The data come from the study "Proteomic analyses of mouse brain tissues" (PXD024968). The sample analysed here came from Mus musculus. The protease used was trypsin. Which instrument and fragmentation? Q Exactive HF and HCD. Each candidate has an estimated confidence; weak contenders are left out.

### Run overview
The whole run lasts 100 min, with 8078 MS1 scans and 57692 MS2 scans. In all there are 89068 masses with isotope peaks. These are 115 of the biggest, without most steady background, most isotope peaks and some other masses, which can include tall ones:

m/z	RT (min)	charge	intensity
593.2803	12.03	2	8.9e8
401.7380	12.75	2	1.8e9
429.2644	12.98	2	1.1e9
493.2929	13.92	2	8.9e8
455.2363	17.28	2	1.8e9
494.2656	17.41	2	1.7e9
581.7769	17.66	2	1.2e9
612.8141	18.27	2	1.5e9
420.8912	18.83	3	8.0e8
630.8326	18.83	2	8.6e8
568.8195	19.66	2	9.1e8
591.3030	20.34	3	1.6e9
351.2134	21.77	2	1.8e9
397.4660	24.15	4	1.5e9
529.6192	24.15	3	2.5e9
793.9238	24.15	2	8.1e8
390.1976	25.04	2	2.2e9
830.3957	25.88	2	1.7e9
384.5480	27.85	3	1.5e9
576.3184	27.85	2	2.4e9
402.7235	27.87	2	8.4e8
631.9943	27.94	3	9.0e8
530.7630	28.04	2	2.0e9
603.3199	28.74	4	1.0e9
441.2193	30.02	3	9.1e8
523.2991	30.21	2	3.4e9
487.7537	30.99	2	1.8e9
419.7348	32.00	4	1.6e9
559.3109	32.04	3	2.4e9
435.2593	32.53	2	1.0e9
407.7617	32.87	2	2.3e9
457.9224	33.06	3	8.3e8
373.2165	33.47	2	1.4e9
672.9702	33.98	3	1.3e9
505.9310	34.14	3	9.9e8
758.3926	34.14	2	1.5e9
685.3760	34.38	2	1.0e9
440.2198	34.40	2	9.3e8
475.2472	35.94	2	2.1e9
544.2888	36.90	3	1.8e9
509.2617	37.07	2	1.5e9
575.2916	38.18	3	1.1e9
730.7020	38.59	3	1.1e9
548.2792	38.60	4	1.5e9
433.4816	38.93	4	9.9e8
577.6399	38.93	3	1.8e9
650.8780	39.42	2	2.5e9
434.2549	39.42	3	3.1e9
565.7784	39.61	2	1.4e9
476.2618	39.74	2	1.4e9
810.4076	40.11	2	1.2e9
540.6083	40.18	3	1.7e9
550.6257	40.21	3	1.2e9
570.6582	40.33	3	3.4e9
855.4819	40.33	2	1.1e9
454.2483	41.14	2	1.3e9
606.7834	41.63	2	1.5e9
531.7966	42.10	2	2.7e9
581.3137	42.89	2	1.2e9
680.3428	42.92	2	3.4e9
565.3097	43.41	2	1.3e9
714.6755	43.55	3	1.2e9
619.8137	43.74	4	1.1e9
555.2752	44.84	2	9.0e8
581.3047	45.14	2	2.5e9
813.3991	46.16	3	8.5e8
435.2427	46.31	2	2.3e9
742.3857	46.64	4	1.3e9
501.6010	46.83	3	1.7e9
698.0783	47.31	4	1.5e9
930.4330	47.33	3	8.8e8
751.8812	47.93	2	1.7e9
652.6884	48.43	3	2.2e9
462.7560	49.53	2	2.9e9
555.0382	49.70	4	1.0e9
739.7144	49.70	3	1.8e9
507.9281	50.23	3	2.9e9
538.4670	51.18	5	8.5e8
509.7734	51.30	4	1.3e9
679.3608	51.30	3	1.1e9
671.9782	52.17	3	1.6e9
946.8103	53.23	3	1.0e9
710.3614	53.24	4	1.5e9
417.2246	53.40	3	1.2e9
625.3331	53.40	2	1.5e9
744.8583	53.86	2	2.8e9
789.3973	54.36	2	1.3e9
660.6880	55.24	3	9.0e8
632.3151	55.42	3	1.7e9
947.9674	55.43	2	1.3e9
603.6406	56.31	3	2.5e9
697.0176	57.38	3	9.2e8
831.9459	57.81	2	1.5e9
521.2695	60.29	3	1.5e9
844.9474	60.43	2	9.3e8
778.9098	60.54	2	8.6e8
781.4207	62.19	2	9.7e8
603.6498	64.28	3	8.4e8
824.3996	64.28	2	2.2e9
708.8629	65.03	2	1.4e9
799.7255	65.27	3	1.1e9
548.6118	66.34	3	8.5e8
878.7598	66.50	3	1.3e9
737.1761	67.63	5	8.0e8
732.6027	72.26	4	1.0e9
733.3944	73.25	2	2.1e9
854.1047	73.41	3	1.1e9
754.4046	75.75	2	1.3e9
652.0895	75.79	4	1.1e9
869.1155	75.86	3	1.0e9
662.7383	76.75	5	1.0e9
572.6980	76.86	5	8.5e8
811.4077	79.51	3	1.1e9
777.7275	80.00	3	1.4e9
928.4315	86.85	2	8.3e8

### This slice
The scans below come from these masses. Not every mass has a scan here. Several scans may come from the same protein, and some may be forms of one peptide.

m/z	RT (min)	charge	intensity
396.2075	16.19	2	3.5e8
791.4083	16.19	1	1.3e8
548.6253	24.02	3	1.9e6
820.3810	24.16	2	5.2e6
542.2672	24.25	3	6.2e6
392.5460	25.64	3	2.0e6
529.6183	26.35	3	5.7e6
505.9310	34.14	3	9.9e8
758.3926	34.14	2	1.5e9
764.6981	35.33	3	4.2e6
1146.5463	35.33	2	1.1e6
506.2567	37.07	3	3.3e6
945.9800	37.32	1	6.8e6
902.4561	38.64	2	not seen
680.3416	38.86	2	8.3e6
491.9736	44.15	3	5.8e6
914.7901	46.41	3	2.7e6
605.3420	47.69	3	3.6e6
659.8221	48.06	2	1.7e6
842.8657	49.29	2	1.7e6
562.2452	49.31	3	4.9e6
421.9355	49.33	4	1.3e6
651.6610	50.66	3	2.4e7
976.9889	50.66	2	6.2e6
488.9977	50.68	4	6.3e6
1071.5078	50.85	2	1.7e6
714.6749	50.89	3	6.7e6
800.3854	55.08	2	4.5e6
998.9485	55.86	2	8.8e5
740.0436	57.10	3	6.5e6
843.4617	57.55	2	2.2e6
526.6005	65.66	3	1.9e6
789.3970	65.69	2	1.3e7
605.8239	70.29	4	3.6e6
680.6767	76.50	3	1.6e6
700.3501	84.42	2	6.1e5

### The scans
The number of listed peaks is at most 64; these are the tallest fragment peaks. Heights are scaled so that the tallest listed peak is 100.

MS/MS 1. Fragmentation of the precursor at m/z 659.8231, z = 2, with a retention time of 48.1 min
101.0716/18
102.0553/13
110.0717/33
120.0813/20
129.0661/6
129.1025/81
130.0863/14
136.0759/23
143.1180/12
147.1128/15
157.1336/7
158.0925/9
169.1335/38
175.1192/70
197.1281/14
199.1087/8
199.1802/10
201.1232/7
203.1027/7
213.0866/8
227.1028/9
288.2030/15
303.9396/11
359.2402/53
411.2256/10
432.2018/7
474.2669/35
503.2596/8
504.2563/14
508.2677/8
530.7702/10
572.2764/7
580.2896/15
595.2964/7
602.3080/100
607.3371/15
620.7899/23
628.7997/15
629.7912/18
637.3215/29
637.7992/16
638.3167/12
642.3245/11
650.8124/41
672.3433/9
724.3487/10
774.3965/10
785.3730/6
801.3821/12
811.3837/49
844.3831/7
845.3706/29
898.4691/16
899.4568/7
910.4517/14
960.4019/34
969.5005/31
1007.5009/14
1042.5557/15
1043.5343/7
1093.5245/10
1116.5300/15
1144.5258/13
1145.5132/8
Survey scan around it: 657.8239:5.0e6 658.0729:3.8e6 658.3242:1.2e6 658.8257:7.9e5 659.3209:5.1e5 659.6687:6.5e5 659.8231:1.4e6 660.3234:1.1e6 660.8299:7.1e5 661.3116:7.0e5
Peptide call: DTQLHLDDALR with a sodium ion in place of a proton (+21.982 Da); the site is not settled, 90%
Peak identities: [(175.1192, "y1"), (288.2030, "y2"), (359.2402, "y3"), (474.2669, "y4"), (602.3080, "y10^2+"), (845.3706, "b7"), (960.4019, "b8"), (1144.5258, "b10"), (158.0925, "y1-NH3"), (1116.5300, "a10"), (650.8124, "precursor-H2O^2+"), (101.0716, "immonium Q"), (110.0717, "immonium H")]

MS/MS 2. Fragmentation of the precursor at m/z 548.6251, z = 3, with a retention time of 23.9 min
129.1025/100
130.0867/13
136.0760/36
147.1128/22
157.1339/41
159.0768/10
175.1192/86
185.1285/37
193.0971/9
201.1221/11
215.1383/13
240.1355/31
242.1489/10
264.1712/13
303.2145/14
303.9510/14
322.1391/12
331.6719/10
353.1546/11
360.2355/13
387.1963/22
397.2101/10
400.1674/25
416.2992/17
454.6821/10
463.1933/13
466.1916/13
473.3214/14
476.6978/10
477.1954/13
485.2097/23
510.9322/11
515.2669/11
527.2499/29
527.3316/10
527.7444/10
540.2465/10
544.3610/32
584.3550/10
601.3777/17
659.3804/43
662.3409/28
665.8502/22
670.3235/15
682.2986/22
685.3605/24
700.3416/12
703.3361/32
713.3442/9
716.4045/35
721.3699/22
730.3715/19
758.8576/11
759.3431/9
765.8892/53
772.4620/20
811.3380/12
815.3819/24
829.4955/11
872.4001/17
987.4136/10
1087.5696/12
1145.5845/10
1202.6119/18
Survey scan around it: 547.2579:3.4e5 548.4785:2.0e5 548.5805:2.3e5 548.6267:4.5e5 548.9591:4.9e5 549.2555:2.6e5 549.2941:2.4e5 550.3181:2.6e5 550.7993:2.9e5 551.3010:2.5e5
Peptide call: IAEKDEEIDQLK[Carbamidomethyl]R, 55%; or IAEK[Carbamidomethyl]DEEIDQLKR, 5%; or another sequence or form, 40%
Peak identities for the leading candidate: [(175.1192, "y1"), (360.2355, "y2"), (473.3214, "y3"), (601.3777, "y4"), (716.4045, "y5"), (829.4955, "y6"), (1087.5696, "y8"), (1202.6119, "y9"), (665.8502, "y10^2+"), (730.3715, "y11^2+"), (765.8892, "y12^2+"), (510.9322, "y12^3+"), (185.1285, "b2"), (815.3819, "b7"), (584.3550, "y4-NH3"), (721.3699, "y11-H2O^2+"), (157.1339, "a2")]

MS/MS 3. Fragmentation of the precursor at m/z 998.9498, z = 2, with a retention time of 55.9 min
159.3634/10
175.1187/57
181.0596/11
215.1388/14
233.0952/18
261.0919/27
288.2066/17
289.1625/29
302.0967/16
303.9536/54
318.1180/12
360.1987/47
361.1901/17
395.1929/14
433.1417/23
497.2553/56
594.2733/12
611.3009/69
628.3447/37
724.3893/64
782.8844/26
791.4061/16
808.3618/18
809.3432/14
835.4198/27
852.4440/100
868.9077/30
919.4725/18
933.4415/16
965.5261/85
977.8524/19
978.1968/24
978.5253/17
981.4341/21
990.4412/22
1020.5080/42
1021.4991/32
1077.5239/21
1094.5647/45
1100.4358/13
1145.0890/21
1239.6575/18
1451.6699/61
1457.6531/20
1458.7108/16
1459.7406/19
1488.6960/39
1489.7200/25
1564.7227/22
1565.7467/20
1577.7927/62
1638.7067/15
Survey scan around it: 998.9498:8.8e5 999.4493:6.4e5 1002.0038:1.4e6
Peptide call: MEGDLN[Ammonia-loss]EMEIQLNHANR, 70%; or another sequence or form, 30%
Peak identities: [(175.1187, "y1"), (289.1625, "y2"), (360.1987, "y3"), (497.2553, "y4"), (611.3009, "y5"), (724.3893, "y6"), (852.4440, "y7"), (965.5261, "y8"), (1094.5647, "y9"), (1451.6699, "y12"), (1564.7227, "y13"), (782.8844, "y13^2+"), (868.9077, "y15^2+"), (933.4415, "y16^2+"), (261.0919, "b2"), (318.1180, "b3"), (433.1417, "b4"), (594.2733, "y5-NH3"), (835.4198, "y7-NH3"), (1077.5239, "y9-NH3"), (233.0952, "a2"), (990.4412, "precursor-NH3^2+"), (302.0967, "internal EGD")]

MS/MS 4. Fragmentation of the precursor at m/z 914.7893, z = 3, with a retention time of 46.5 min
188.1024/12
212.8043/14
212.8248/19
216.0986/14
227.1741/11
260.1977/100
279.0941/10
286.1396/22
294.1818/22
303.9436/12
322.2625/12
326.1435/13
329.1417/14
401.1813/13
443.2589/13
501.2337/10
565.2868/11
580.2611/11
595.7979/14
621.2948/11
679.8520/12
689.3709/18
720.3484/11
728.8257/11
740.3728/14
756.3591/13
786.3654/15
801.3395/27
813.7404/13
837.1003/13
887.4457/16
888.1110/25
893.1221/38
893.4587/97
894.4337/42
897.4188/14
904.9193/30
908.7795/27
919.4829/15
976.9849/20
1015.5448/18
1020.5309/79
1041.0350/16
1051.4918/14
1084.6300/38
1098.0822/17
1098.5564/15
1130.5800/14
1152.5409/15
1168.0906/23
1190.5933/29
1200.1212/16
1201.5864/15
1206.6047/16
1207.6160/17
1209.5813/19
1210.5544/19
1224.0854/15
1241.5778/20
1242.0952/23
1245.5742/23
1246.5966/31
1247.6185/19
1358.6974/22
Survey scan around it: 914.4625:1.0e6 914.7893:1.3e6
Peptide call: NTQGM[Oxidation]LKDTQLHLDDALRGQDDLK as its M+1 isotope, 90%
Peak identities: [(260.1977, "y2"), (1015.5448, "y9"), (1130.5800, "y10"), (1358.6974, "y12"), (679.8520, "y12^2+"), (919.4829, "y16^2+"), (976.9849, "y17^2+"), (1041.0350, "y18^2+"), (216.0986, "b2"), (401.1813, "b4"), (1246.5966, "b11"), (1241.5778, "b22^2+"), (1190.5933, "y21-H2O^2+"), (326.1435, "b3-H2O"), (740.3728, "b13-NH3^2+"), (188.1024, "a2"), (893.1221, "precursor-CH4SO^3+"), (908.7795, "precursor-NH3^3+"), (893.4587, "precursor-CH4SO^3+ 13C")]

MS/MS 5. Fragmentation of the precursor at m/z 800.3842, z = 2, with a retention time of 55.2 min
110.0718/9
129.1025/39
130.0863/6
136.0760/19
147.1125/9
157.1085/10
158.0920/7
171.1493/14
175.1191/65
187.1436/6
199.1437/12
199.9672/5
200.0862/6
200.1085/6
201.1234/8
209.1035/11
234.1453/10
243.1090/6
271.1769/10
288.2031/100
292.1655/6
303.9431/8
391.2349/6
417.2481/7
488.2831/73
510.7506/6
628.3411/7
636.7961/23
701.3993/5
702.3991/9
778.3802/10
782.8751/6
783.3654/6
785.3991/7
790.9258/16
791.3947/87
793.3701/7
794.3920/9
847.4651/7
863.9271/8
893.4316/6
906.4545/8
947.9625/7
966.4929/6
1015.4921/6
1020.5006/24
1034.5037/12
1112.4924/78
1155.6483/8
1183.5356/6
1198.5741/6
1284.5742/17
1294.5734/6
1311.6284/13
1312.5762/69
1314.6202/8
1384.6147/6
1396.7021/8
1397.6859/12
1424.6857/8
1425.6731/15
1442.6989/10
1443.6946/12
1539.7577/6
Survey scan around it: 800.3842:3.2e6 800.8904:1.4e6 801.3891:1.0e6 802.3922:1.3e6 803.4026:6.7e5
Peptide call: no confident match

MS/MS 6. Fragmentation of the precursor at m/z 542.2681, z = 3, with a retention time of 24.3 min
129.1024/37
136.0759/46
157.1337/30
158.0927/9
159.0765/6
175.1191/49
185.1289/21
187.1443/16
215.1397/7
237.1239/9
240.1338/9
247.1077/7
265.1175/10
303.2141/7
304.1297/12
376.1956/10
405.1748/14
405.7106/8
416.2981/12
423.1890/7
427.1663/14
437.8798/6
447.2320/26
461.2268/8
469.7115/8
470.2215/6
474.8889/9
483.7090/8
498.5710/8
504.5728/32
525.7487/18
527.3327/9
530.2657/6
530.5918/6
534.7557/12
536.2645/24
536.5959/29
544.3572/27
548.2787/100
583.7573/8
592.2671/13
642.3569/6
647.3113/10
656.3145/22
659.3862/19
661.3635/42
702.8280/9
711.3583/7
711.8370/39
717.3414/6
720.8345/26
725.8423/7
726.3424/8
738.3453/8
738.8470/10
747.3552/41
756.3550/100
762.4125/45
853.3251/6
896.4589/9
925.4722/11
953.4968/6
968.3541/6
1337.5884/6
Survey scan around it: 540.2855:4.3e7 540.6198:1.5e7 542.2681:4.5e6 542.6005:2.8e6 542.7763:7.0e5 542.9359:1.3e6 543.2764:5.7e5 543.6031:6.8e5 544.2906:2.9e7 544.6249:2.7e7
Peptide call: IAEKDEEIDQLKR with a calcium ion in place of two protons (+37.947 Da); the site is not settled, 90%
Peak identities: [(175.1191, "y1"), (303.2141, "y2"), (416.2981, "y3"), (544.3572, "y4"), (659.3862, "y5"), (534.7557, "y8^2+"), (592.2671, "y9^2+"), (656.3145, "y10^2+"), (437.8798, "y10^3+"), (720.8345, "y11^2+"), (756.3550, "y12^2+"), (504.5728, "y12^3+"), (185.1289, "b2"), (853.3251, "b7"), (427.1663, "b7^2+"), (483.7090, "b8^2+"), (725.8423, "b12^2+"), (158.0927, "y1-NH3"), (527.3327, "y4-NH3"), (642.3569, "y5-NH3"), (525.7487, "y8-H2O^2+"), (583.7573, "y9-NH3^2+"), (647.3113, "y10-H2O^2+"), (711.8370, "y11-H2O^2+"), (747.3552, "y12-H2O^2+"), (157.1337, "a2"), (536.2645, "precursor-H2O^3+"), (536.5959, "precursor-NH3^3+"), (726.3424, "b12^2+ 13C")]

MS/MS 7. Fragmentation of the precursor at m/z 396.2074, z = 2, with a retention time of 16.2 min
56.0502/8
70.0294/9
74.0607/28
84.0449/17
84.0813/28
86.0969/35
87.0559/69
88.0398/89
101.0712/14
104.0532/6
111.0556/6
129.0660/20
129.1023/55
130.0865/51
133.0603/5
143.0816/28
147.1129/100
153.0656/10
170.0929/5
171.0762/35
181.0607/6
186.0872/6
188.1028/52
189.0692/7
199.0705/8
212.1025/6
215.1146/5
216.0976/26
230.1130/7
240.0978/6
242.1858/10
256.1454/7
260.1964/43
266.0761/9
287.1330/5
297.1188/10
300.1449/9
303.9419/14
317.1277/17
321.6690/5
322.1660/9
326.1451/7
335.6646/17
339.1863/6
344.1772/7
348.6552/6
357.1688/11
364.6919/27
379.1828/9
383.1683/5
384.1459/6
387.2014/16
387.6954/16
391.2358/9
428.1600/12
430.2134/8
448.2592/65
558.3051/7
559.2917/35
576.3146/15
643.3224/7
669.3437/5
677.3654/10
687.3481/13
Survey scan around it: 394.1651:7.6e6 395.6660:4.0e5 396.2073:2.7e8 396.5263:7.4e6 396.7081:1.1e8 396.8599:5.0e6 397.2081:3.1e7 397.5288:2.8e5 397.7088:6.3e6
Peptide call: NTQGMLK, 99%
Peak identities: [(147.1129, "y1"), (260.1964, "y2"), (391.2358, "y3"), (448.2592, "y4"), (576.3146, "y5"), (677.3654, "y6"), (339.1863, "y6^2+"), (216.0976, "b2"), (129.1023, "y1-H2O"), (130.0865, "y1-NH3"), (242.1858, "y2-H2O"), (559.2917, "y5-NH3"), (199.0705, "b2-NH3"), (326.1451, "b3-H2O"), (383.1683, "b4-H2O"), (87.0559, "a1"), (188.1028, "a2"), (387.2014, "precursor-H2O^2+"), (387.6954, "precursor-NH3^2+"), (186.0872, "internal QG"), (189.0692, "internal GM"), (212.1025, "internal TQ-H2O"), (230.1130, "internal TQ"), (287.1330, "internal TQG"), (317.1277, "internal QGM"), (430.2134, "internal QGML"), (74.0607, "immonium T"), (84.0449, "immonium Q-NH3"), (84.0813, "immonium K-NH3"), (86.0969, "immonium L/I"), (101.0712, "immonium Q"), (104.0532, "immonium M")]

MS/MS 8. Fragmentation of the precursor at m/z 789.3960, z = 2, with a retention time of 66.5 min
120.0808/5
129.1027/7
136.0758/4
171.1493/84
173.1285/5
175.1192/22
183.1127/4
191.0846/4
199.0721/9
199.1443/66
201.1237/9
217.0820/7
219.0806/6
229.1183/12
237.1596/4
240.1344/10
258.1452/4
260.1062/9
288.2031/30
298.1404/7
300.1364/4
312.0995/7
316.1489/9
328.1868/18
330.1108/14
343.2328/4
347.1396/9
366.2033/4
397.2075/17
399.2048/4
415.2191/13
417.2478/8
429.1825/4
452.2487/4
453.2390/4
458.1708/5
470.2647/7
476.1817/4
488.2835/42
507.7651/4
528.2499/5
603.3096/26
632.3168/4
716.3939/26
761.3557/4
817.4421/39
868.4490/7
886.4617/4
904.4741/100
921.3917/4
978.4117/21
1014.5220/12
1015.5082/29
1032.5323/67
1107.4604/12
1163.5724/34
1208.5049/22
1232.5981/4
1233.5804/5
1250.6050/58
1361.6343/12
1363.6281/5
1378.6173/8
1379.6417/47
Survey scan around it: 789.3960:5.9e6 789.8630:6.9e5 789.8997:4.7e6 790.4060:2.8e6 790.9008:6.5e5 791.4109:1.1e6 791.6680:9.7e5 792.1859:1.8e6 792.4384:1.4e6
Peptide call: VVESMQSTLDAEIR, 99%
Peak identities: [(175.1192, "y1"), (288.2031, "y2"), (417.2478, "y3"), (488.2835, "y4"), (603.3096, "y5"), (716.3939, "y6"), (817.4421, "y7"), (904.4741, "y8"), (1032.5323, "y9"), (1163.5724, "y10"), (1250.6050, "y11"), (1379.6417, "y12"), (199.1443, "b2"), (328.1868, "b3"), (415.2191, "b4"), (761.3557, "b7"), (886.4617, "y8-H2O"), (1014.5220, "y9-H2O"), (1015.5082, "y9-NH3"), (507.7651, "y9-H2O^2+"), (1232.5981, "y11-H2O"), (1233.5804, "y11-NH3"), (1361.6343, "y12-H2O"), (397.2075, "b4-H2O"), (528.2499, "b5-H2O"), (171.1493, "a2"), (191.0846, "internal SM-CO"), (199.0721, "internal ES-H2O"), (217.0820, "internal ES"), (219.0806, "internal SM"), (229.1183, "internal VE"), (260.1062, "internal MQ"), (298.1404, "internal VES-H2O"), (316.1489, "internal VES"), (347.1396, "internal SMQ"), (476.1817, "internal ESMQ")]
Likely co-fragmented peptide: VTGLTEGC[Carbamidomethyl]EYFFR (2+), giving b2 201.1237, b3 258.1452, y4 632.3168, y6 921.3917, y7 978.4117, y8 1107.4604, y9 1208.5049, y11 1378.6173

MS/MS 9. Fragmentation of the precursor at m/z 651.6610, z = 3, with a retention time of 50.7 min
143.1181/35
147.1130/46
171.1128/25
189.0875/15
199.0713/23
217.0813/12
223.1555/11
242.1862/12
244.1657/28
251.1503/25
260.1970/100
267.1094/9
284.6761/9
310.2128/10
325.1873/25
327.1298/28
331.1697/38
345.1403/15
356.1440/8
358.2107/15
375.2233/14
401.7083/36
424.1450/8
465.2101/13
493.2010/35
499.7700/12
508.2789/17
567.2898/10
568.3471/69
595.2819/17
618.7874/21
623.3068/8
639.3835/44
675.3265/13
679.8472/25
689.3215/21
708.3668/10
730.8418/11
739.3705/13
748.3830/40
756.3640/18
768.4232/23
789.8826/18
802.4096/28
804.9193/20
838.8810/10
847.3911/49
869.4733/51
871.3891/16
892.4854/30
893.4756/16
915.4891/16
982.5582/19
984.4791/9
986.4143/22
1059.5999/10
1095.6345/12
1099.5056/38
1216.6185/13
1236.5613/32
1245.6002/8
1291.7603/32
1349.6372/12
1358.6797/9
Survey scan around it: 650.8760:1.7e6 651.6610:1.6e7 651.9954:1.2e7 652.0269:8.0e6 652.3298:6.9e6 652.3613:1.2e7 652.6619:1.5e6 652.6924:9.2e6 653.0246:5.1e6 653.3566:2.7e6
Peptide call: DTQLHLDDALRGQDDLK, 99%
Peak identities: [(147.1130, "y1"), (260.1970, "y2"), (375.2233, "y3"), (675.3265, "y6"), (508.2789, "y9^2+"), (1245.6002, "y11"), (623.3068, "y11^2+"), (1358.6797, "y12"), (679.8472, "y12^2+"), (748.3830, "y13^2+"), (804.9193, "y14^2+"), (217.0813, "b2"), (345.1403, "b3"), (595.2819, "b5"), (708.3668, "b6"), (789.8826, "b14^2+"), (847.3911, "b15^2+"), (242.1862, "y2-H2O"), (499.7700, "y9-NH3^2+"), (739.3705, "y13-H2O^2+"), (199.0713, "b2-H2O"), (327.1298, "b3-H2O"), (838.8810, "b15-NH3^2+"), (189.0875, "a2"), (567.2898, "a5")]
Likely co-fragmented peptide: VAPEEHPVLLTEAPLNPK (3+), giving b2 171.1128, y2 244.1657, y3 358.2107, y5 568.3471, y6 639.3835, y7 768.4232, y8 869.4733, y9 982.5582, y10 1095.6345, y12 1291.7603

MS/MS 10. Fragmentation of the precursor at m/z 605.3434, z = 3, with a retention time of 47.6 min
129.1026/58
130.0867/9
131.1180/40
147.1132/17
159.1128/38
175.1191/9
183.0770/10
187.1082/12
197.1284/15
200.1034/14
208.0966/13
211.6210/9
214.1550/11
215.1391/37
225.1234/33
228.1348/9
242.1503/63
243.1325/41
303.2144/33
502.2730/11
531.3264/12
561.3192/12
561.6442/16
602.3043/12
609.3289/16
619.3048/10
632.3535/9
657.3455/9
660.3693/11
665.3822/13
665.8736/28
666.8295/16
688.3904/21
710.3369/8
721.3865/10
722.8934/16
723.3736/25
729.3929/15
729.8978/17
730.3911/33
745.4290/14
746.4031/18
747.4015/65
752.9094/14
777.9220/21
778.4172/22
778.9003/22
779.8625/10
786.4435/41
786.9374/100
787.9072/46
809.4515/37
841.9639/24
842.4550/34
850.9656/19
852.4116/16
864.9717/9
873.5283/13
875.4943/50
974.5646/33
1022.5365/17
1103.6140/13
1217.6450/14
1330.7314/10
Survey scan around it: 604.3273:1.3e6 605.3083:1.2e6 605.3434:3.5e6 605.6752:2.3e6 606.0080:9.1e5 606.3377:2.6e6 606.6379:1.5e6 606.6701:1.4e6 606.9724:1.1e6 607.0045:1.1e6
Peptide call: IQLELNQ[Deamidated]VKSEIDRK, 80%; or IQLELN[Deamidated]QVKSEIDRK, 20%
Peak identities for the leading candidate: [(147.1132, "y1"), (303.2144, "y2"), (531.3264, "y4"), (660.3693, "y5"), (747.4015, "y6"), (875.4943, "y7"), (974.5646, "y8"), (1103.6140, "y9"), (1217.6450, "y10"), (609.3289, "y10^2+"), (1330.7314, "y11"), (665.8736, "y11^2+"), (730.3911, "y12^2+"), (786.9374, "y13^2+"), (850.9656, "y14^2+"), (242.1503, "b2"), (129.1026, "y1-H2O"), (130.0867, "y1-NH3"), (729.3929, "y6-H2O"), (721.3865, "y12-H2O^2+"), (777.9220, "y13-H2O^2+"), (778.4172, "y13-NH3^2+"), (841.9639, "y14-H2O^2+"), (842.4550, "y14-NH3^2+"), (225.1234, "b2-NH3"), (214.1550, "a2"), (215.1391, "internal LE-CO"), (228.1348, "internal LN"), (243.1325, "internal LE")]

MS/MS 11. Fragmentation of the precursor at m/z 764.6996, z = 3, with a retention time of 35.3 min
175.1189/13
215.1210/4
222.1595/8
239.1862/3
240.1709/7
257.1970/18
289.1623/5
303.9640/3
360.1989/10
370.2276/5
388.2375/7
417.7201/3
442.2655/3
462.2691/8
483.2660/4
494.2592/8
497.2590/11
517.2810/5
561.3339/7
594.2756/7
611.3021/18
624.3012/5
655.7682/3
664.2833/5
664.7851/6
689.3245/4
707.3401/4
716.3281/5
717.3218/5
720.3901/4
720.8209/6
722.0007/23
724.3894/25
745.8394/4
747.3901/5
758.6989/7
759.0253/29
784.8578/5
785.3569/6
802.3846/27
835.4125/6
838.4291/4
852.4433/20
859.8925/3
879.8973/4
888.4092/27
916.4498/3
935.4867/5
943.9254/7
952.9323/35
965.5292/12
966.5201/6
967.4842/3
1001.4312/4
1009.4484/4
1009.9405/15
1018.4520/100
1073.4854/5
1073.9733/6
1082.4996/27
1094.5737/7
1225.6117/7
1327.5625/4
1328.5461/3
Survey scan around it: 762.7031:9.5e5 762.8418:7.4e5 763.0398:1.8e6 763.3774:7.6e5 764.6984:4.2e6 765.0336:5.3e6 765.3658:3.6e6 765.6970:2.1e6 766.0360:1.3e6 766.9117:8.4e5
Peptide call: KKMEGDLNEMEIQLNHANR plus a sodium ion in place of a proton (+21.982 Da), site not determined, 90%
Peak identities: [(175.1189, "y1"), (289.1623, "y2"), (360.1989, "y3"), (497.2590, "y4"), (611.3021, "y5"), (724.3894, "y6"), (852.4433, "y7"), (965.5292, "y8"), (483.2660, "y8^2+"), (1094.5737, "y9"), (1225.6117, "y10"), (745.8394, "y12^2+"), (802.3846, "y13^2+"), (859.8925, "y14^2+"), (888.4092, "y15^2+"), (952.9323, "y16^2+"), (1018.4520, "y17^2+"), (1082.4996, "y18^2+"), (722.0007, "y18^3+"), (257.1970, "b2"), (388.2375, "b3"), (517.2810, "b4"), (689.3245, "b6"), (916.4498, "b8"), (1327.5625, "b11"), (664.2833, "b11^2+"), (720.8209, "b12^2+"), (784.8578, "b13^2+"), (594.2756, "y5-NH3"), (835.4125, "y7-NH3"), (879.8973, "y15-NH3^2+"), (943.9254, "y16-H2O^2+"), (1009.4484, "y17-H2O^2+"), (1009.9405, "y17-NH3^2+"), (1073.4854, "y18-H2O^2+"), (1073.9733, "y18-NH3^2+"), (239.1862, "b2-H2O"), (240.1709, "b2-NH3"), (370.2276, "b3-H2O"), (655.7682, "b11-NH3^2+"), (758.6989, "precursor-H2O^3+"), (759.0253, "precursor-NH3^3+"), (664.7851, "b11^2+ 13C"), (785.3569, "b13^2+ 13C")]

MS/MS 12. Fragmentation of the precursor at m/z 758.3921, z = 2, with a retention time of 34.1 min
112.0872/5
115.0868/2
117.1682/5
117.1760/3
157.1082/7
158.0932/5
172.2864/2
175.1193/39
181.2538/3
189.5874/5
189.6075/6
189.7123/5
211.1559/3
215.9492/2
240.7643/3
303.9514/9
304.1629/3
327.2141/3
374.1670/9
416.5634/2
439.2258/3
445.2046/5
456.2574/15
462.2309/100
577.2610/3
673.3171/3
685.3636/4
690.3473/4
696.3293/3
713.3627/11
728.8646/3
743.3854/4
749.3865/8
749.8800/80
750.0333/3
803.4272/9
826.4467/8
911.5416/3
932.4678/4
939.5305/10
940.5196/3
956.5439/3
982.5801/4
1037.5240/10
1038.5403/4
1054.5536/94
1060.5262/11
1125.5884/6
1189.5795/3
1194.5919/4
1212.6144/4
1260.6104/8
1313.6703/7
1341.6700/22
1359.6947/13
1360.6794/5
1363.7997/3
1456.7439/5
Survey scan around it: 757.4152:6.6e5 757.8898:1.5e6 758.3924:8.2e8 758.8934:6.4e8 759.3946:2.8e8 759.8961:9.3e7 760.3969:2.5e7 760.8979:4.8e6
Peptide call: RVAEQELLDASER, 99%
Peak identities: [(175.1193, "y1"), (304.1629, "y2"), (462.2309, "y4"), (577.2610, "y5"), (690.3473, "y6"), (803.4272, "y7"), (932.4678, "y8"), (1060.5262, "y9"), (1189.5795, "y10"), (1260.6104, "y11"), (1359.6947, "y12"), (327.2141, "b3"), (456.2574, "b4"), (713.3627, "b6"), (826.4467, "b7"), (939.5305, "b8"), (1054.5536, "b9"), (1125.5884, "b10"), (1212.6144, "b11"), (1341.6700, "b12"), (157.1082, "y1-H2O"), (158.0932, "y1-NH3"), (374.1670, "y3-NH3"), (445.2046, "y4-NH3"), (673.3171, "y6-NH3"), (439.2258, "b4-NH3"), (696.3293, "b6-NH3"), (1037.5240, "b9-NH3"), (685.3636, "a6"), (1313.6703, "a12"), (749.3865, "precursor-H2O^2+"), (749.8800, "precursor-NH3^2+"), (112.0872, "immonium R-NH3")]

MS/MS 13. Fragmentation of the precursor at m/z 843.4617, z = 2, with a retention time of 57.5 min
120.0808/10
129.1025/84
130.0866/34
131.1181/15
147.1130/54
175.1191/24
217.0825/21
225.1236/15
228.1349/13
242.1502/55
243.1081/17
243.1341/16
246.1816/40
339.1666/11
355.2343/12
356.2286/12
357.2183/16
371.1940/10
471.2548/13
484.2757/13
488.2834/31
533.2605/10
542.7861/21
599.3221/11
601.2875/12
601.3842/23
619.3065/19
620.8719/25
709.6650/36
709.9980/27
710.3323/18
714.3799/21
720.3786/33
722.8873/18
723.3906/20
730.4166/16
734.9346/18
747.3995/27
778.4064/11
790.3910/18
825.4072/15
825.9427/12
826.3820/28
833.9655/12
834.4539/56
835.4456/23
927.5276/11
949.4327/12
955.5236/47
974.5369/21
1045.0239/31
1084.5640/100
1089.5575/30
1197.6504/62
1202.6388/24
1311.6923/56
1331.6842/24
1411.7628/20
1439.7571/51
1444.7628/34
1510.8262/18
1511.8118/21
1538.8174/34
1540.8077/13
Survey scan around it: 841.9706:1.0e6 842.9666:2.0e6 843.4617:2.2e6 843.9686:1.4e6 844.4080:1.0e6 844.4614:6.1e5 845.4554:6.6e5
Peptide call: IQLELN[Deamidated]QVKSEIDR, 95%
Peak identities: [(175.1191, "y1"), (619.3065, "y5"), (747.3995, "y6"), (974.5369, "y8"), (1089.5575, "y9"), (1202.6388, "y10"), (1331.6842, "y11"), (1444.7628, "y12"), (722.8873, "y12^2+"), (242.1502, "b2"), (355.2343, "b3"), (484.2757, "b4"), (1511.8118, "b13"), (601.2875, "y5-H2O"), (714.3799, "y12-NH3^2+"), (778.4064, "y13-NH3^2+"), (225.1236, "b2-NH3"), (834.4539, "precursor-H2O^2+"), (356.2286, "internal QVK"), (371.1940, "internal QLE"), (471.2548, "internal N[Deamidated]QVK"), (723.3906, "y12^2+ 13C")]

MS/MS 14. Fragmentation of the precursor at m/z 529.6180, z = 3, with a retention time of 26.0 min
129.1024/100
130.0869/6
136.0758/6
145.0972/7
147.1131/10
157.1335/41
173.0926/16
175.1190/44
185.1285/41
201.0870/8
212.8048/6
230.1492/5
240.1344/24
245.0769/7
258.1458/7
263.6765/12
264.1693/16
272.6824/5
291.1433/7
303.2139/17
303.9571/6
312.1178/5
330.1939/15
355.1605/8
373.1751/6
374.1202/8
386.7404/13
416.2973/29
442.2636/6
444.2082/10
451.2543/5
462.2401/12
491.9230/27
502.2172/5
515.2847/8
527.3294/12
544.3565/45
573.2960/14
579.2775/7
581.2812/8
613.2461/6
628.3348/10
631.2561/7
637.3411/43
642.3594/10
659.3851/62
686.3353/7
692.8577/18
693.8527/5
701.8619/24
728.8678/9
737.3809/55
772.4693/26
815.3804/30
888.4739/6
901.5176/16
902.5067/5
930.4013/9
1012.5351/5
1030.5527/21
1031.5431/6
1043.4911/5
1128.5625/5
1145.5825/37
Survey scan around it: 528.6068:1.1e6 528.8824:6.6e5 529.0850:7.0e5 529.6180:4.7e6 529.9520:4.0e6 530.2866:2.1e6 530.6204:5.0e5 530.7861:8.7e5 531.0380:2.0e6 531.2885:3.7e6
Compared with scan 6, the neutral mass is about 37.95 Da lighter. The peaks in common include scan 6's b2, y1, y2, y3, y4 and y5. Shifted by that mass, divided by the ion's charge: scan 6's b7 to 815.3804, y9^2+ to 573.2960, y10^2+ to 637.3411, y11^2+ to 701.8619, y12^2+ to 737.3809.
Peptide call: IAEKDEEIDQLKR, 99%
Peak identities: [(175.1190, "y1"), (303.2139, "y2"), (416.2973, "y3"), (544.3565, "y4"), (272.6824, "y4^2+"), (659.3851, "y5"), (330.1939, "y5^2+"), (772.4693, "y6"), (386.7404, "y6^2+"), (901.5176, "y7"), (451.2543, "y7^2+"), (1030.5527, "y8"), (1145.5825, "y9"), (573.2960, "y9^2+"), (637.3411, "y10^2+"), (701.8619, "y11^2+"), (737.3809, "y12^2+"), (491.9230, "y12^3+"), (185.1285, "b2"), (442.2636, "b4"), (686.3353, "b6"), (815.3804, "b7"), (1043.4911, "b9"), (527.3294, "y4-NH3"), (264.1693, "y4-NH3^2+"), (642.3594, "y5-NH3"), (1012.5351, "y8-H2O"), (1128.5625, "y9-NH3"), (628.3348, "y10-H2O^2+"), (692.8577, "y11-H2O^2+"), (728.8678, "y12-NH3^2+"), (157.1335, "a2"), (173.0926, "internal AE-CO"), (201.0870, "internal AE"), (230.1492, "internal EK-CO"), (240.1344, "internal EK-H2O"), (245.0769, "internal DE"), (258.1458, "internal EK"), (374.1202, "internal DEE"), (444.2082, "internal AEKD"), (502.2172, "internal EKDE")]

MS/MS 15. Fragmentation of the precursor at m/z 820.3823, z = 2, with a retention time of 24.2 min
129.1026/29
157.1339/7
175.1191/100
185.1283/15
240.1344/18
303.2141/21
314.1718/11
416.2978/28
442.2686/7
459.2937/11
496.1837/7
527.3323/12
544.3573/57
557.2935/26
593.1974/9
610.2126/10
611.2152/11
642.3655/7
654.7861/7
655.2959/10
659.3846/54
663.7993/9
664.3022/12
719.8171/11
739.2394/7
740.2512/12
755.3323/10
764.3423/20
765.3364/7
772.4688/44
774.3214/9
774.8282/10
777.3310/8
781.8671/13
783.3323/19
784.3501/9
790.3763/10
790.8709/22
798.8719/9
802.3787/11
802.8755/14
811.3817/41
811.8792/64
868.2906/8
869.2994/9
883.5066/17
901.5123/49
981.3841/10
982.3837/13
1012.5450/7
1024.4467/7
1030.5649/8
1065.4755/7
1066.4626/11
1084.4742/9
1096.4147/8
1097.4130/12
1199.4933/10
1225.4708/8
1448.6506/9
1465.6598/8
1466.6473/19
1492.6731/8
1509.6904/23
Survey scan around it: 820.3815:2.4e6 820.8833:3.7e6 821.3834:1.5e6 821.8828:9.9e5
Against scan 14, this peptide measures about 52.92 Da heavier. Shared peaks include that scan's b4, y1, y2, y3, y4, y5, y6 and y7. Moved by the same mass, divided by the ion's charge: that scan's b7 to 868.2906, y10^2+ to 663.7993.
Peptide call: IAEKDEEIDQLKR with an iron(III) ion in place of three protons (+52.911 Da); the site is not settled, 90%
Peak identities: [(175.1191, "y1"), (303.2141, "y2"), (416.2978, "y3"), (544.3573, "y4"), (659.3846, "y5"), (772.4688, "y6"), (901.5123, "y7"), (663.7993, "y10^2+"), (185.1283, "b2"), (314.1718, "b3"), (442.2686, "b4"), (557.2935, "b5"), (868.2906, "b7"), (981.3841, "b8"), (527.3323, "y4-NH3"), (883.5066, "y7-H2O"), (654.7861, "y10-H2O^2+"), (157.1339, "a2"), (811.3817, "precursor-H2O^2+"), (664.3022, "y10^2+ 13C"), (811.8792, "precursor-H2O^2+ 13C")]

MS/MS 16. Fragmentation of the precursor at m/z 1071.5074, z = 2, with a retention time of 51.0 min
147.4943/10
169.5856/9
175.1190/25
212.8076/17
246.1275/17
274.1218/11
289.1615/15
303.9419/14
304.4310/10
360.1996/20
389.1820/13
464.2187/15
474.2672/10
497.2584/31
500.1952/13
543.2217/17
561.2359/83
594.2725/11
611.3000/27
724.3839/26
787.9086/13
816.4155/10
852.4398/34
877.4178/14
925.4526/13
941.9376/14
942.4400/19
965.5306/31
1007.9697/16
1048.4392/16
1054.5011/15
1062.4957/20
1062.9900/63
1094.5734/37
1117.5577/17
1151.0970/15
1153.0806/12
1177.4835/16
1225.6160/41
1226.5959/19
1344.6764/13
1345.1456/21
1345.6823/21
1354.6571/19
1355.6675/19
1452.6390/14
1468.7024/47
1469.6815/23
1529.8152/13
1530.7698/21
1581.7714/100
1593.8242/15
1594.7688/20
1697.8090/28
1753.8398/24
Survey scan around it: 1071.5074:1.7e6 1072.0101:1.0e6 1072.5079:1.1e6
Against scan 11, the neutral mass is about 150.08 Da lighter. Shared peaks include that scan's y3, y4, y5, y6, y7, y8, y9 and y10. Moved by the same mass: scan 11's b11 to 1177.4835 (b10 here).
Peptide call: KMEGDLNEMEIQLNHANR, 99%
Peak identities: [(175.1190, "y1"), (289.1615, "y2"), (360.1996, "y3"), (497.2584, "y4"), (611.3000, "y5"), (724.3839, "y6"), (852.4398, "y7"), (965.5306, "y8"), (1094.5734, "y9"), (1225.6160, "y10"), (1354.6571, "y11"), (1468.7024, "y12"), (1581.7714, "y13"), (1753.8398, "y15"), (877.4178, "y15^2+"), (941.9376, "y16^2+"), (389.1820, "b3"), (561.2359, "b5"), (1048.4392, "b9"), (1177.4835, "b10"), (594.2725, "y5-NH3"), (543.2217, "b5-H2O"), (1062.4957, "precursor-H2O^2+"), (1062.9900, "precursor-NH3^2+"), (942.4400, "y16^2+ 13C"), (1355.6675, "y11 13C")]

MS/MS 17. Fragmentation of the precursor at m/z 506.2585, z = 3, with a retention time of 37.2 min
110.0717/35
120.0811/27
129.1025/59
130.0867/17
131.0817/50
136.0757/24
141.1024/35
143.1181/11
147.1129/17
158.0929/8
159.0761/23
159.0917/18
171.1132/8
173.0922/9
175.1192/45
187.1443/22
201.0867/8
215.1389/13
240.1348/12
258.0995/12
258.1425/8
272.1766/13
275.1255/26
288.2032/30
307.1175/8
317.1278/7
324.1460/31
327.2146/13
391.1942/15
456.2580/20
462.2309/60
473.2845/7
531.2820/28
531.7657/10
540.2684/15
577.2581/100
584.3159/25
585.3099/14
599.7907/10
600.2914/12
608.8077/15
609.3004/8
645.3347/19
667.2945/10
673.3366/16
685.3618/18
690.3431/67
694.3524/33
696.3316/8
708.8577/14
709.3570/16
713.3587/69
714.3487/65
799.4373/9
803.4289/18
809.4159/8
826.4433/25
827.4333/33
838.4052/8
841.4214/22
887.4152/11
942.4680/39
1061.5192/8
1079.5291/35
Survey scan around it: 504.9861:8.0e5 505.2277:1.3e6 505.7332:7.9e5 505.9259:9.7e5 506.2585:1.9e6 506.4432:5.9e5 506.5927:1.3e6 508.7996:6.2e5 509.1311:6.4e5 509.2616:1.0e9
Compared with scan 12, this peptide measures about 0.98 Da heavier. Shared peaks include scan 12's b3, b4, y1, y4, y5, y6 and y7. Moved by the same mass: that scan's b6 to 714.3487, b7 to 827.4333, y9 to 1061.5192.
Peptide call: RVAEQ[Deamidated]ELLDASER, 55%; or RVAEQELLDASER as its M+1 isotope, 40%
Peak identities for the leading candidate: [(175.1192, "y1"), (391.1942, "y3"), (462.2309, "y4"), (577.2581, "y5"), (690.3431, "y6"), (803.4289, "y7"), (1061.5192, "y9"), (327.2146, "b3"), (456.2580, "b4"), (714.3487, "b6"), (827.4333, "b7"), (158.0929, "y1-NH3"), (120.0811, "b2-NH3^2+"), (696.3316, "b6-H2O"), (809.4159, "b7-H2O"), (799.4373, "a7")]

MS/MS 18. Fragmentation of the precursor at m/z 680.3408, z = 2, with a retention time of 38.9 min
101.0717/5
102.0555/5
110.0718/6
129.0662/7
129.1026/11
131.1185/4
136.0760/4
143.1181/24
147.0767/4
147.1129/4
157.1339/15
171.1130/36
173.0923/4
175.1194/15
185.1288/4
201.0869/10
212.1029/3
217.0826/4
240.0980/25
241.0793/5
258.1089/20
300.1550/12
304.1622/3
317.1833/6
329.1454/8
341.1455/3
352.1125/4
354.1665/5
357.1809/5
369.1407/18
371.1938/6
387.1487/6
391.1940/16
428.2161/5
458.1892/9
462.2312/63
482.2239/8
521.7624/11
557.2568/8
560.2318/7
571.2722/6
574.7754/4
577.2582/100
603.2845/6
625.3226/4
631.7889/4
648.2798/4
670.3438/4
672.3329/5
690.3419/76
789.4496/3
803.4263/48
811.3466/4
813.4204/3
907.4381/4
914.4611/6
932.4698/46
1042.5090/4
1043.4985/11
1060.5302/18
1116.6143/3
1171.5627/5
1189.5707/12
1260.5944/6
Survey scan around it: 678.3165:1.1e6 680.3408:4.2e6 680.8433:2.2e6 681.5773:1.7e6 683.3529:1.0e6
Relative to scan 12, this peptide measures about 156.10 Da lighter. The peaks in common include that scan's y2, y4, y5, y6, y7, y8, y9 and y10. Shifted by that mass: scan 12's b3 to 171.1130 (b2 here), b4 to 300.1550 (b3 here), b6 to 557.2568 (b5 here), b7 to 670.3438 (b6 here).
Peptide call: VAEQELLDASER, 99%
Peak identities: [(175.1194, "y1"), (304.1622, "y2"), (391.1940, "y3"), (462.2312, "y4"), (577.2582, "y5"), (690.3419, "y6"), (803.4263, "y7"), (932.4698, "y8"), (1060.5302, "y9"), (1189.5707, "y10"), (171.1130, "b2"), (300.1550, "b3"), (428.2161, "b4"), (557.2568, "b5"), (670.3438, "b6"), (560.2318, "y5-NH3"), (672.3329, "y6-H2O"), (914.4611, "y8-H2O"), (1042.5090, "y9-H2O"), (1043.4985, "y9-NH3"), (521.7624, "y9-H2O^2+"), (1171.5627, "y10-H2O"), (143.1181, "a2"), (173.0923, "internal AE-CO"), (201.0869, "internal AE"), (217.0826, "internal SE"), (240.0980, "internal EQ-H2O"), (258.1089, "internal EQ"), (329.1454, "internal AEQ"), (369.1407, "internal EQE-H2O"), (371.1938, "internal QEL"), (387.1487, "internal EQE"), (458.1892, "internal AEQE"), (101.0717, "immonium Q"), (102.0555, "immonium E")]

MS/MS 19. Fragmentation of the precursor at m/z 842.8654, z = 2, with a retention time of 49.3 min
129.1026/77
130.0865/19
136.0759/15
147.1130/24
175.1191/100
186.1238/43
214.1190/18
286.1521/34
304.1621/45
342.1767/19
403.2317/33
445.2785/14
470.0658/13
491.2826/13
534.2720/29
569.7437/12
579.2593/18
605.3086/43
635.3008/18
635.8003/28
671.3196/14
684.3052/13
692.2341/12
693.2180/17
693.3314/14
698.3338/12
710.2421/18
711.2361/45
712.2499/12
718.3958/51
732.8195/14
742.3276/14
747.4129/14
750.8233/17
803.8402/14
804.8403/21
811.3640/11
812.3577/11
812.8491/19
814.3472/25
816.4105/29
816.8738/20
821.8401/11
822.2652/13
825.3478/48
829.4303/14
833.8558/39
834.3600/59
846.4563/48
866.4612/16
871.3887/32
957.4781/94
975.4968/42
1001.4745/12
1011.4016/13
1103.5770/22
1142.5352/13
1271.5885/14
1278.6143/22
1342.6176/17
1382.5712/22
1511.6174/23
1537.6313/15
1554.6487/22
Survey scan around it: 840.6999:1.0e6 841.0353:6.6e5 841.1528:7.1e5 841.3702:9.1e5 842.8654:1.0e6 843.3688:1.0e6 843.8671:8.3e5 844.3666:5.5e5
Peptide call: GQDDLKEQLAMVER + an iron(III) ion in place of three protons (+52.911 Da) (site open), 90%
Peak identities: [(175.1191, "y1"), (304.1621, "y2"), (403.2317, "y3"), (534.2720, "y4"), (605.3086, "y5"), (718.3958, "y6"), (846.4563, "y7"), (975.4968, "y8"), (1103.5770, "y9"), (814.3472, "y13^2+"), (710.2421, "b6"), (286.1521, "y2-H2O"), (829.4303, "y7-NH3"), (957.4781, "y8-H2O"), (833.8558, "precursor-H2O^2+"), (834.3600, "precursor-NH3^2+")]

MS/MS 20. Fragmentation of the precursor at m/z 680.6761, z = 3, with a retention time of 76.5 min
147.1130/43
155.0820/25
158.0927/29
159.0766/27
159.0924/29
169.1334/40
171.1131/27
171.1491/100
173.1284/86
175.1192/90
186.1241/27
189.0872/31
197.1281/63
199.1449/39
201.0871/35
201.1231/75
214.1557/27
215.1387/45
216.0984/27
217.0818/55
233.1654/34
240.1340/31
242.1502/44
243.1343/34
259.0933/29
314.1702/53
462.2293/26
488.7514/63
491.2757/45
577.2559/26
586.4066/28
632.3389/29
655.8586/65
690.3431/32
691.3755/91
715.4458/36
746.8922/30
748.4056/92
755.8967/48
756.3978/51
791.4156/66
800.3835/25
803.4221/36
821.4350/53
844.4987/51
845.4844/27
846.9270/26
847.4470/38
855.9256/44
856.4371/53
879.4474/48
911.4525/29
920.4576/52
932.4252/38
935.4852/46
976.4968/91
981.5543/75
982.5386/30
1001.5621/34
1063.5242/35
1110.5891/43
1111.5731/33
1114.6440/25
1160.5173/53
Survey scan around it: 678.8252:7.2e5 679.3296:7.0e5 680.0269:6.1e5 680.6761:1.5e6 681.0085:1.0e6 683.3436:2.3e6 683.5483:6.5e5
Peptide call: SLEEAEASLEHEEGKILR, 99%
Peak identities: [(175.1192, "y1"), (586.4066, "y5"), (715.4458, "y6"), (981.5543, "y8"), (491.2757, "y8^2+"), (1110.5891, "y9"), (655.8586, "y11^2+"), (691.3755, "y12^2+"), (755.8967, "y13^2+"), (791.4156, "y14^2+"), (920.4576, "y16^2+"), (201.1231, "b2"), (158.0927, "y1-NH3"), (746.8922, "y13-H2O^2+"), (846.9270, "y15-H2O^2+"), (911.4525, "y16-H2O^2+"), (173.1284, "a2"), (756.3978, "y13^2+ 13C")]

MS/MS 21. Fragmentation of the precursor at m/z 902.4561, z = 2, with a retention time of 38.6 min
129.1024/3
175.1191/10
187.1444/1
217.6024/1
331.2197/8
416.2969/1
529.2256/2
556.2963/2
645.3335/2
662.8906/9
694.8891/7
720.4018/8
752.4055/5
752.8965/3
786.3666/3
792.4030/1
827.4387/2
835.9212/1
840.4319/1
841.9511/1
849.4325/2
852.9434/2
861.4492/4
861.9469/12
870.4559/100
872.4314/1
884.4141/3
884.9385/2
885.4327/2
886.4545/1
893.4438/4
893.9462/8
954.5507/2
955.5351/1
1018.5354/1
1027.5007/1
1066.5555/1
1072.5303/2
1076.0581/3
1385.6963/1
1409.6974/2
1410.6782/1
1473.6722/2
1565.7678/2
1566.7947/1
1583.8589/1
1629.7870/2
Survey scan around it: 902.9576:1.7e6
Peptide call: GQDDLKEQLAM[Oxidation]VERR, 99%
Peak identities: [(175.1191, "y1"), (331.2197, "y2"), (1018.5354, "y8"), (694.8891, "y11^2+"), (752.4055, "y12^2+"), (529.2256, "b5"), (786.3666, "b7"), (1027.5007, "b9"), (1473.6722, "b13"), (1629.7870, "b14"), (954.5507, "y8-CH4SO"), (662.8906, "y11-CH4SO^2+"), (720.4018, "y12-CH4SO^2+"), (1409.6974, "b13-CH4SO"), (870.4559, "precursor-CH4SO^2+"), (893.4438, "precursor-H2O^2+"), (893.9462, "precursor-NH3^2+")]

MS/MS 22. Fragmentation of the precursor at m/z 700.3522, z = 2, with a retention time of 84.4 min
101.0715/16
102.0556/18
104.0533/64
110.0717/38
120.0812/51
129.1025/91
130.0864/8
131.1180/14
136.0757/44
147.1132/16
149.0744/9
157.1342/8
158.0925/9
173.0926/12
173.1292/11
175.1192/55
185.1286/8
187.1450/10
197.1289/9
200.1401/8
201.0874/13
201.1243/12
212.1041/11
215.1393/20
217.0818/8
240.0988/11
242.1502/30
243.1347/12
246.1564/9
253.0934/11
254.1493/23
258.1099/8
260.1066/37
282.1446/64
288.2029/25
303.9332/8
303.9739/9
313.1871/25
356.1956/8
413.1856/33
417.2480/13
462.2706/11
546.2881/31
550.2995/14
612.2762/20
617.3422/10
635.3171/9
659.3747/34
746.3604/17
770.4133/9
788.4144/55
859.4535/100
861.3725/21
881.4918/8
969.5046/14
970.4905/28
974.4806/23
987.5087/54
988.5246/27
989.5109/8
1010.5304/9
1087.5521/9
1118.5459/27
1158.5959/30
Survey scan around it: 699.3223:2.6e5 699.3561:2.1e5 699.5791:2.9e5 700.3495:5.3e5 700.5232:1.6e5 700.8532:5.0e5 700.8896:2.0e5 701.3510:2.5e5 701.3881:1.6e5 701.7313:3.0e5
Peptide call: AN[Ammonia-loss]LMQAEIEELR, 70%; or another sequence or form, 30%
Peak identities: [(175.1192, "y1"), (288.2029, "y2"), (417.2480, "y3"), (546.2881, "y4"), (659.3747, "y5"), (788.4144, "y6"), (859.4535, "y7"), (987.5087, "y8"), (1118.5459, "y9"), (282.1446, "b3"), (413.1856, "b4"), (612.2762, "b6"), (158.0925, "y1-NH3"), (969.5046, "y8-H2O"), (970.4905, "y8-NH3"), (254.1493, "a3"), (173.0926, "internal AE-CO"), (201.0874, "internal AE"), (215.1393, "internal EI-CO"), (243.1347, "internal EI"), (260.1066, "internal MQ"), (101.0715, "immonium Q"), (102.0556, "immonium E"), (104.0533, "immonium M")]

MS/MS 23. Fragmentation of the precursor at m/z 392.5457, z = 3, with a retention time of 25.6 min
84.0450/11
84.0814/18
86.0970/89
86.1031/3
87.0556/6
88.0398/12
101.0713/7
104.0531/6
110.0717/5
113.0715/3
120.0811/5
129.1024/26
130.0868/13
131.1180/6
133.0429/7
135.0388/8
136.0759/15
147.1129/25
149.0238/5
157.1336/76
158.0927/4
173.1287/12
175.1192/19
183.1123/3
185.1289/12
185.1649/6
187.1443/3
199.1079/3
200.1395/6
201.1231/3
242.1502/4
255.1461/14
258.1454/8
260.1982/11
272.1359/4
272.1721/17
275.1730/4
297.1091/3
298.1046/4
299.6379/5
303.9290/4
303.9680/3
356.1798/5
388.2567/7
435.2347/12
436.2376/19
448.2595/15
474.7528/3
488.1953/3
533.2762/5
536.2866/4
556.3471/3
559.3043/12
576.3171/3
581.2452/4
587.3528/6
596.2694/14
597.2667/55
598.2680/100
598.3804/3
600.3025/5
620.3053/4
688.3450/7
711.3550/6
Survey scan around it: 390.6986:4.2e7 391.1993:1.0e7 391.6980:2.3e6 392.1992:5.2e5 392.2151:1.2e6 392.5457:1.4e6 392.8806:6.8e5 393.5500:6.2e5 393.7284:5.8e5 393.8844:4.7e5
Compared with scan 7, this peptide measures about 384.22 Da heavier. Recurring here: scan 7's y1, y2, y4 and y5. Shifted by that mass: scan 7's b2 to 600.3025 (b5 here).
Peptide call: NLRN[Deamidated]TQGMLK, 60%; or N[Deamidated]LRNTQGMLK, 15%; or another sequence or form, 25%
Peak identities for the leading candidate: [(147.1129, "y1"), (260.1982, "y2"), (448.2595, "y4"), (576.3171, "y5"), (474.7528, "y8^2+"), (600.3025, "b5"), (129.1024, "y1-H2O"), (130.0868, "y1-NH3"), (711.3550, "b6-NH3"), (356.1798, "b6-NH3^2+"), (87.0556, "a1"), (200.1395, "a2"), (84.0450, "immonium Q-NH3"), (84.0814, "immonium K-NH3"), (86.0970, "immonium L/I"), (101.0713, "immonium Q"), (104.0531, "immonium M")]

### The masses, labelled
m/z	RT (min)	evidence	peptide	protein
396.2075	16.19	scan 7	NTQGMLK	Myh4
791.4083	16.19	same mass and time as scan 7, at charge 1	NTQGMLK	Myh4
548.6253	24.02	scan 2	IAEKDEEIDQLK[Carbamidomethyl]R (uncertain)	Myh4 (or a close relative), if the peptide is right
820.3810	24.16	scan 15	IAEKDEEIDQLKR with an iron(III) ion in place of three protons (+52.911 Da) (unlocalised)	Myh4 (or a close relative)
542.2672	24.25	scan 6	IAEKDEEIDQLKR plus a calcium ion in place of two protons (+37.947 Da), site not determined	Myh4 (or a close relative)
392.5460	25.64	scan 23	NLRN[Deamidated]TQGMLK (uncertain)	Myh4, if the peptide is right
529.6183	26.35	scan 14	IAEKDEEIDQLKR	Myh4 (or a close relative)
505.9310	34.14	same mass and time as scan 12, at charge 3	RVAEQELLDASER	Myh4
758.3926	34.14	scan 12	RVAEQELLDASER	Myh4
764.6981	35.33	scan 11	KKMEGDLNEMEIQLNHANR and a sodium ion in place of a proton (+21.982 Da), position not fixed by the fragments	Myh4 (or a close relative)
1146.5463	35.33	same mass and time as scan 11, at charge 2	KKMEGDLNEMEIQLNHANR, carrying a sodium ion in place of a proton (+21.982 Da) at an undetermined site	Myh4 (or a close relative)
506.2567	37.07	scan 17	RVAEQ[Deamidated]ELLDASER (uncertain)	Myh4
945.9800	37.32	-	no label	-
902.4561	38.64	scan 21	GQDDLKEQLAM[Oxidation]VERR	Myh4
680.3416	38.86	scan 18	VAEQELLDASER	Myh4
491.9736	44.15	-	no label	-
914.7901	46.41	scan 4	NTQGM[Oxidation]LKDTQLHLDDALRGQDDLK as its M+1 isotope	Myh4
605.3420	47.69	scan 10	IQLELNQ[Deamidated]VKSEIDRK (site uncertain)	Myh4 (or a close relative)
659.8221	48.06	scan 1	DTQLHLDDALR with a sodium ion in place of a proton (+21.982 Da); the site is not settled	Myh4 (or a close relative)
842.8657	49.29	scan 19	GQDDLKEQLAMVER + an iron(III) ion in place of three protons (+52.911 Da) (site open)	Myh4
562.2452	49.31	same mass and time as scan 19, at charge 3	GQDDLKEQLAMVER plus an iron(III) ion in place of three protons (+52.911 Da), site not determined	Myh4
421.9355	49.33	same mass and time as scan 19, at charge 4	GQDDLKEQLAMVER + an iron(III) ion in place of three protons (+52.911 Da) (site open)	Myh4
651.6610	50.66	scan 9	DTQLHLDDALRGQDDLK	Myh4
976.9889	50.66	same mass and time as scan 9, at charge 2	DTQLHLDDALRGQDDLK	Myh4
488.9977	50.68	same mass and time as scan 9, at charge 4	DTQLHLDDALRGQDDLK	Myh4
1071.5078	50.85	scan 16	KMEGDLNEMEIQLNHANR	Myh4 (or a close relative)
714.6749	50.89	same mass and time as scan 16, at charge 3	KMEGDLNEMEIQLNHANR	Myh4 (or a close relative)
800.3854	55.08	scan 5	no label	-
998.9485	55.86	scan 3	MEGDLN[Ammonia-loss]EMEIQLNHANR (uncertain)	Myh4 (or a close relative), if the peptide is right
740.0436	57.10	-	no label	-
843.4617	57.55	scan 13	IQLELN[Deamidated]QVKSEIDR	Myh4 (or a close relative)
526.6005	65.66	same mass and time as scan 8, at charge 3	VVESMQSTLDAEIR	Myh4 (or a close relative)
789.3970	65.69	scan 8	VVESMQSTLDAEIR	Myh4 (or a close relative)
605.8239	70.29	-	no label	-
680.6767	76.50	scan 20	SLEEAEASLEHEEGKILR	Myh4
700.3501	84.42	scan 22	AN[Ammonia-loss]LMQAEIEELR (uncertain)	Myh4, if the peptide is right

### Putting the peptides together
- Scans 1, 4, 6, 7, 8, 9, 10, 11, 12, 13, 14, 15, 16, 17, 18, 19, 20 and 21: 15 peptides of Myosin-4 (Myh4, Q5SX39). These scans cover residues 1547-1592, 1597-1610, 1620-1638, 1649-1681 and 1704-1716 of its 1939 residues. 7 of the peptides could also come from a close relative. Scans 2, 3, 22 and 23 may belong here too.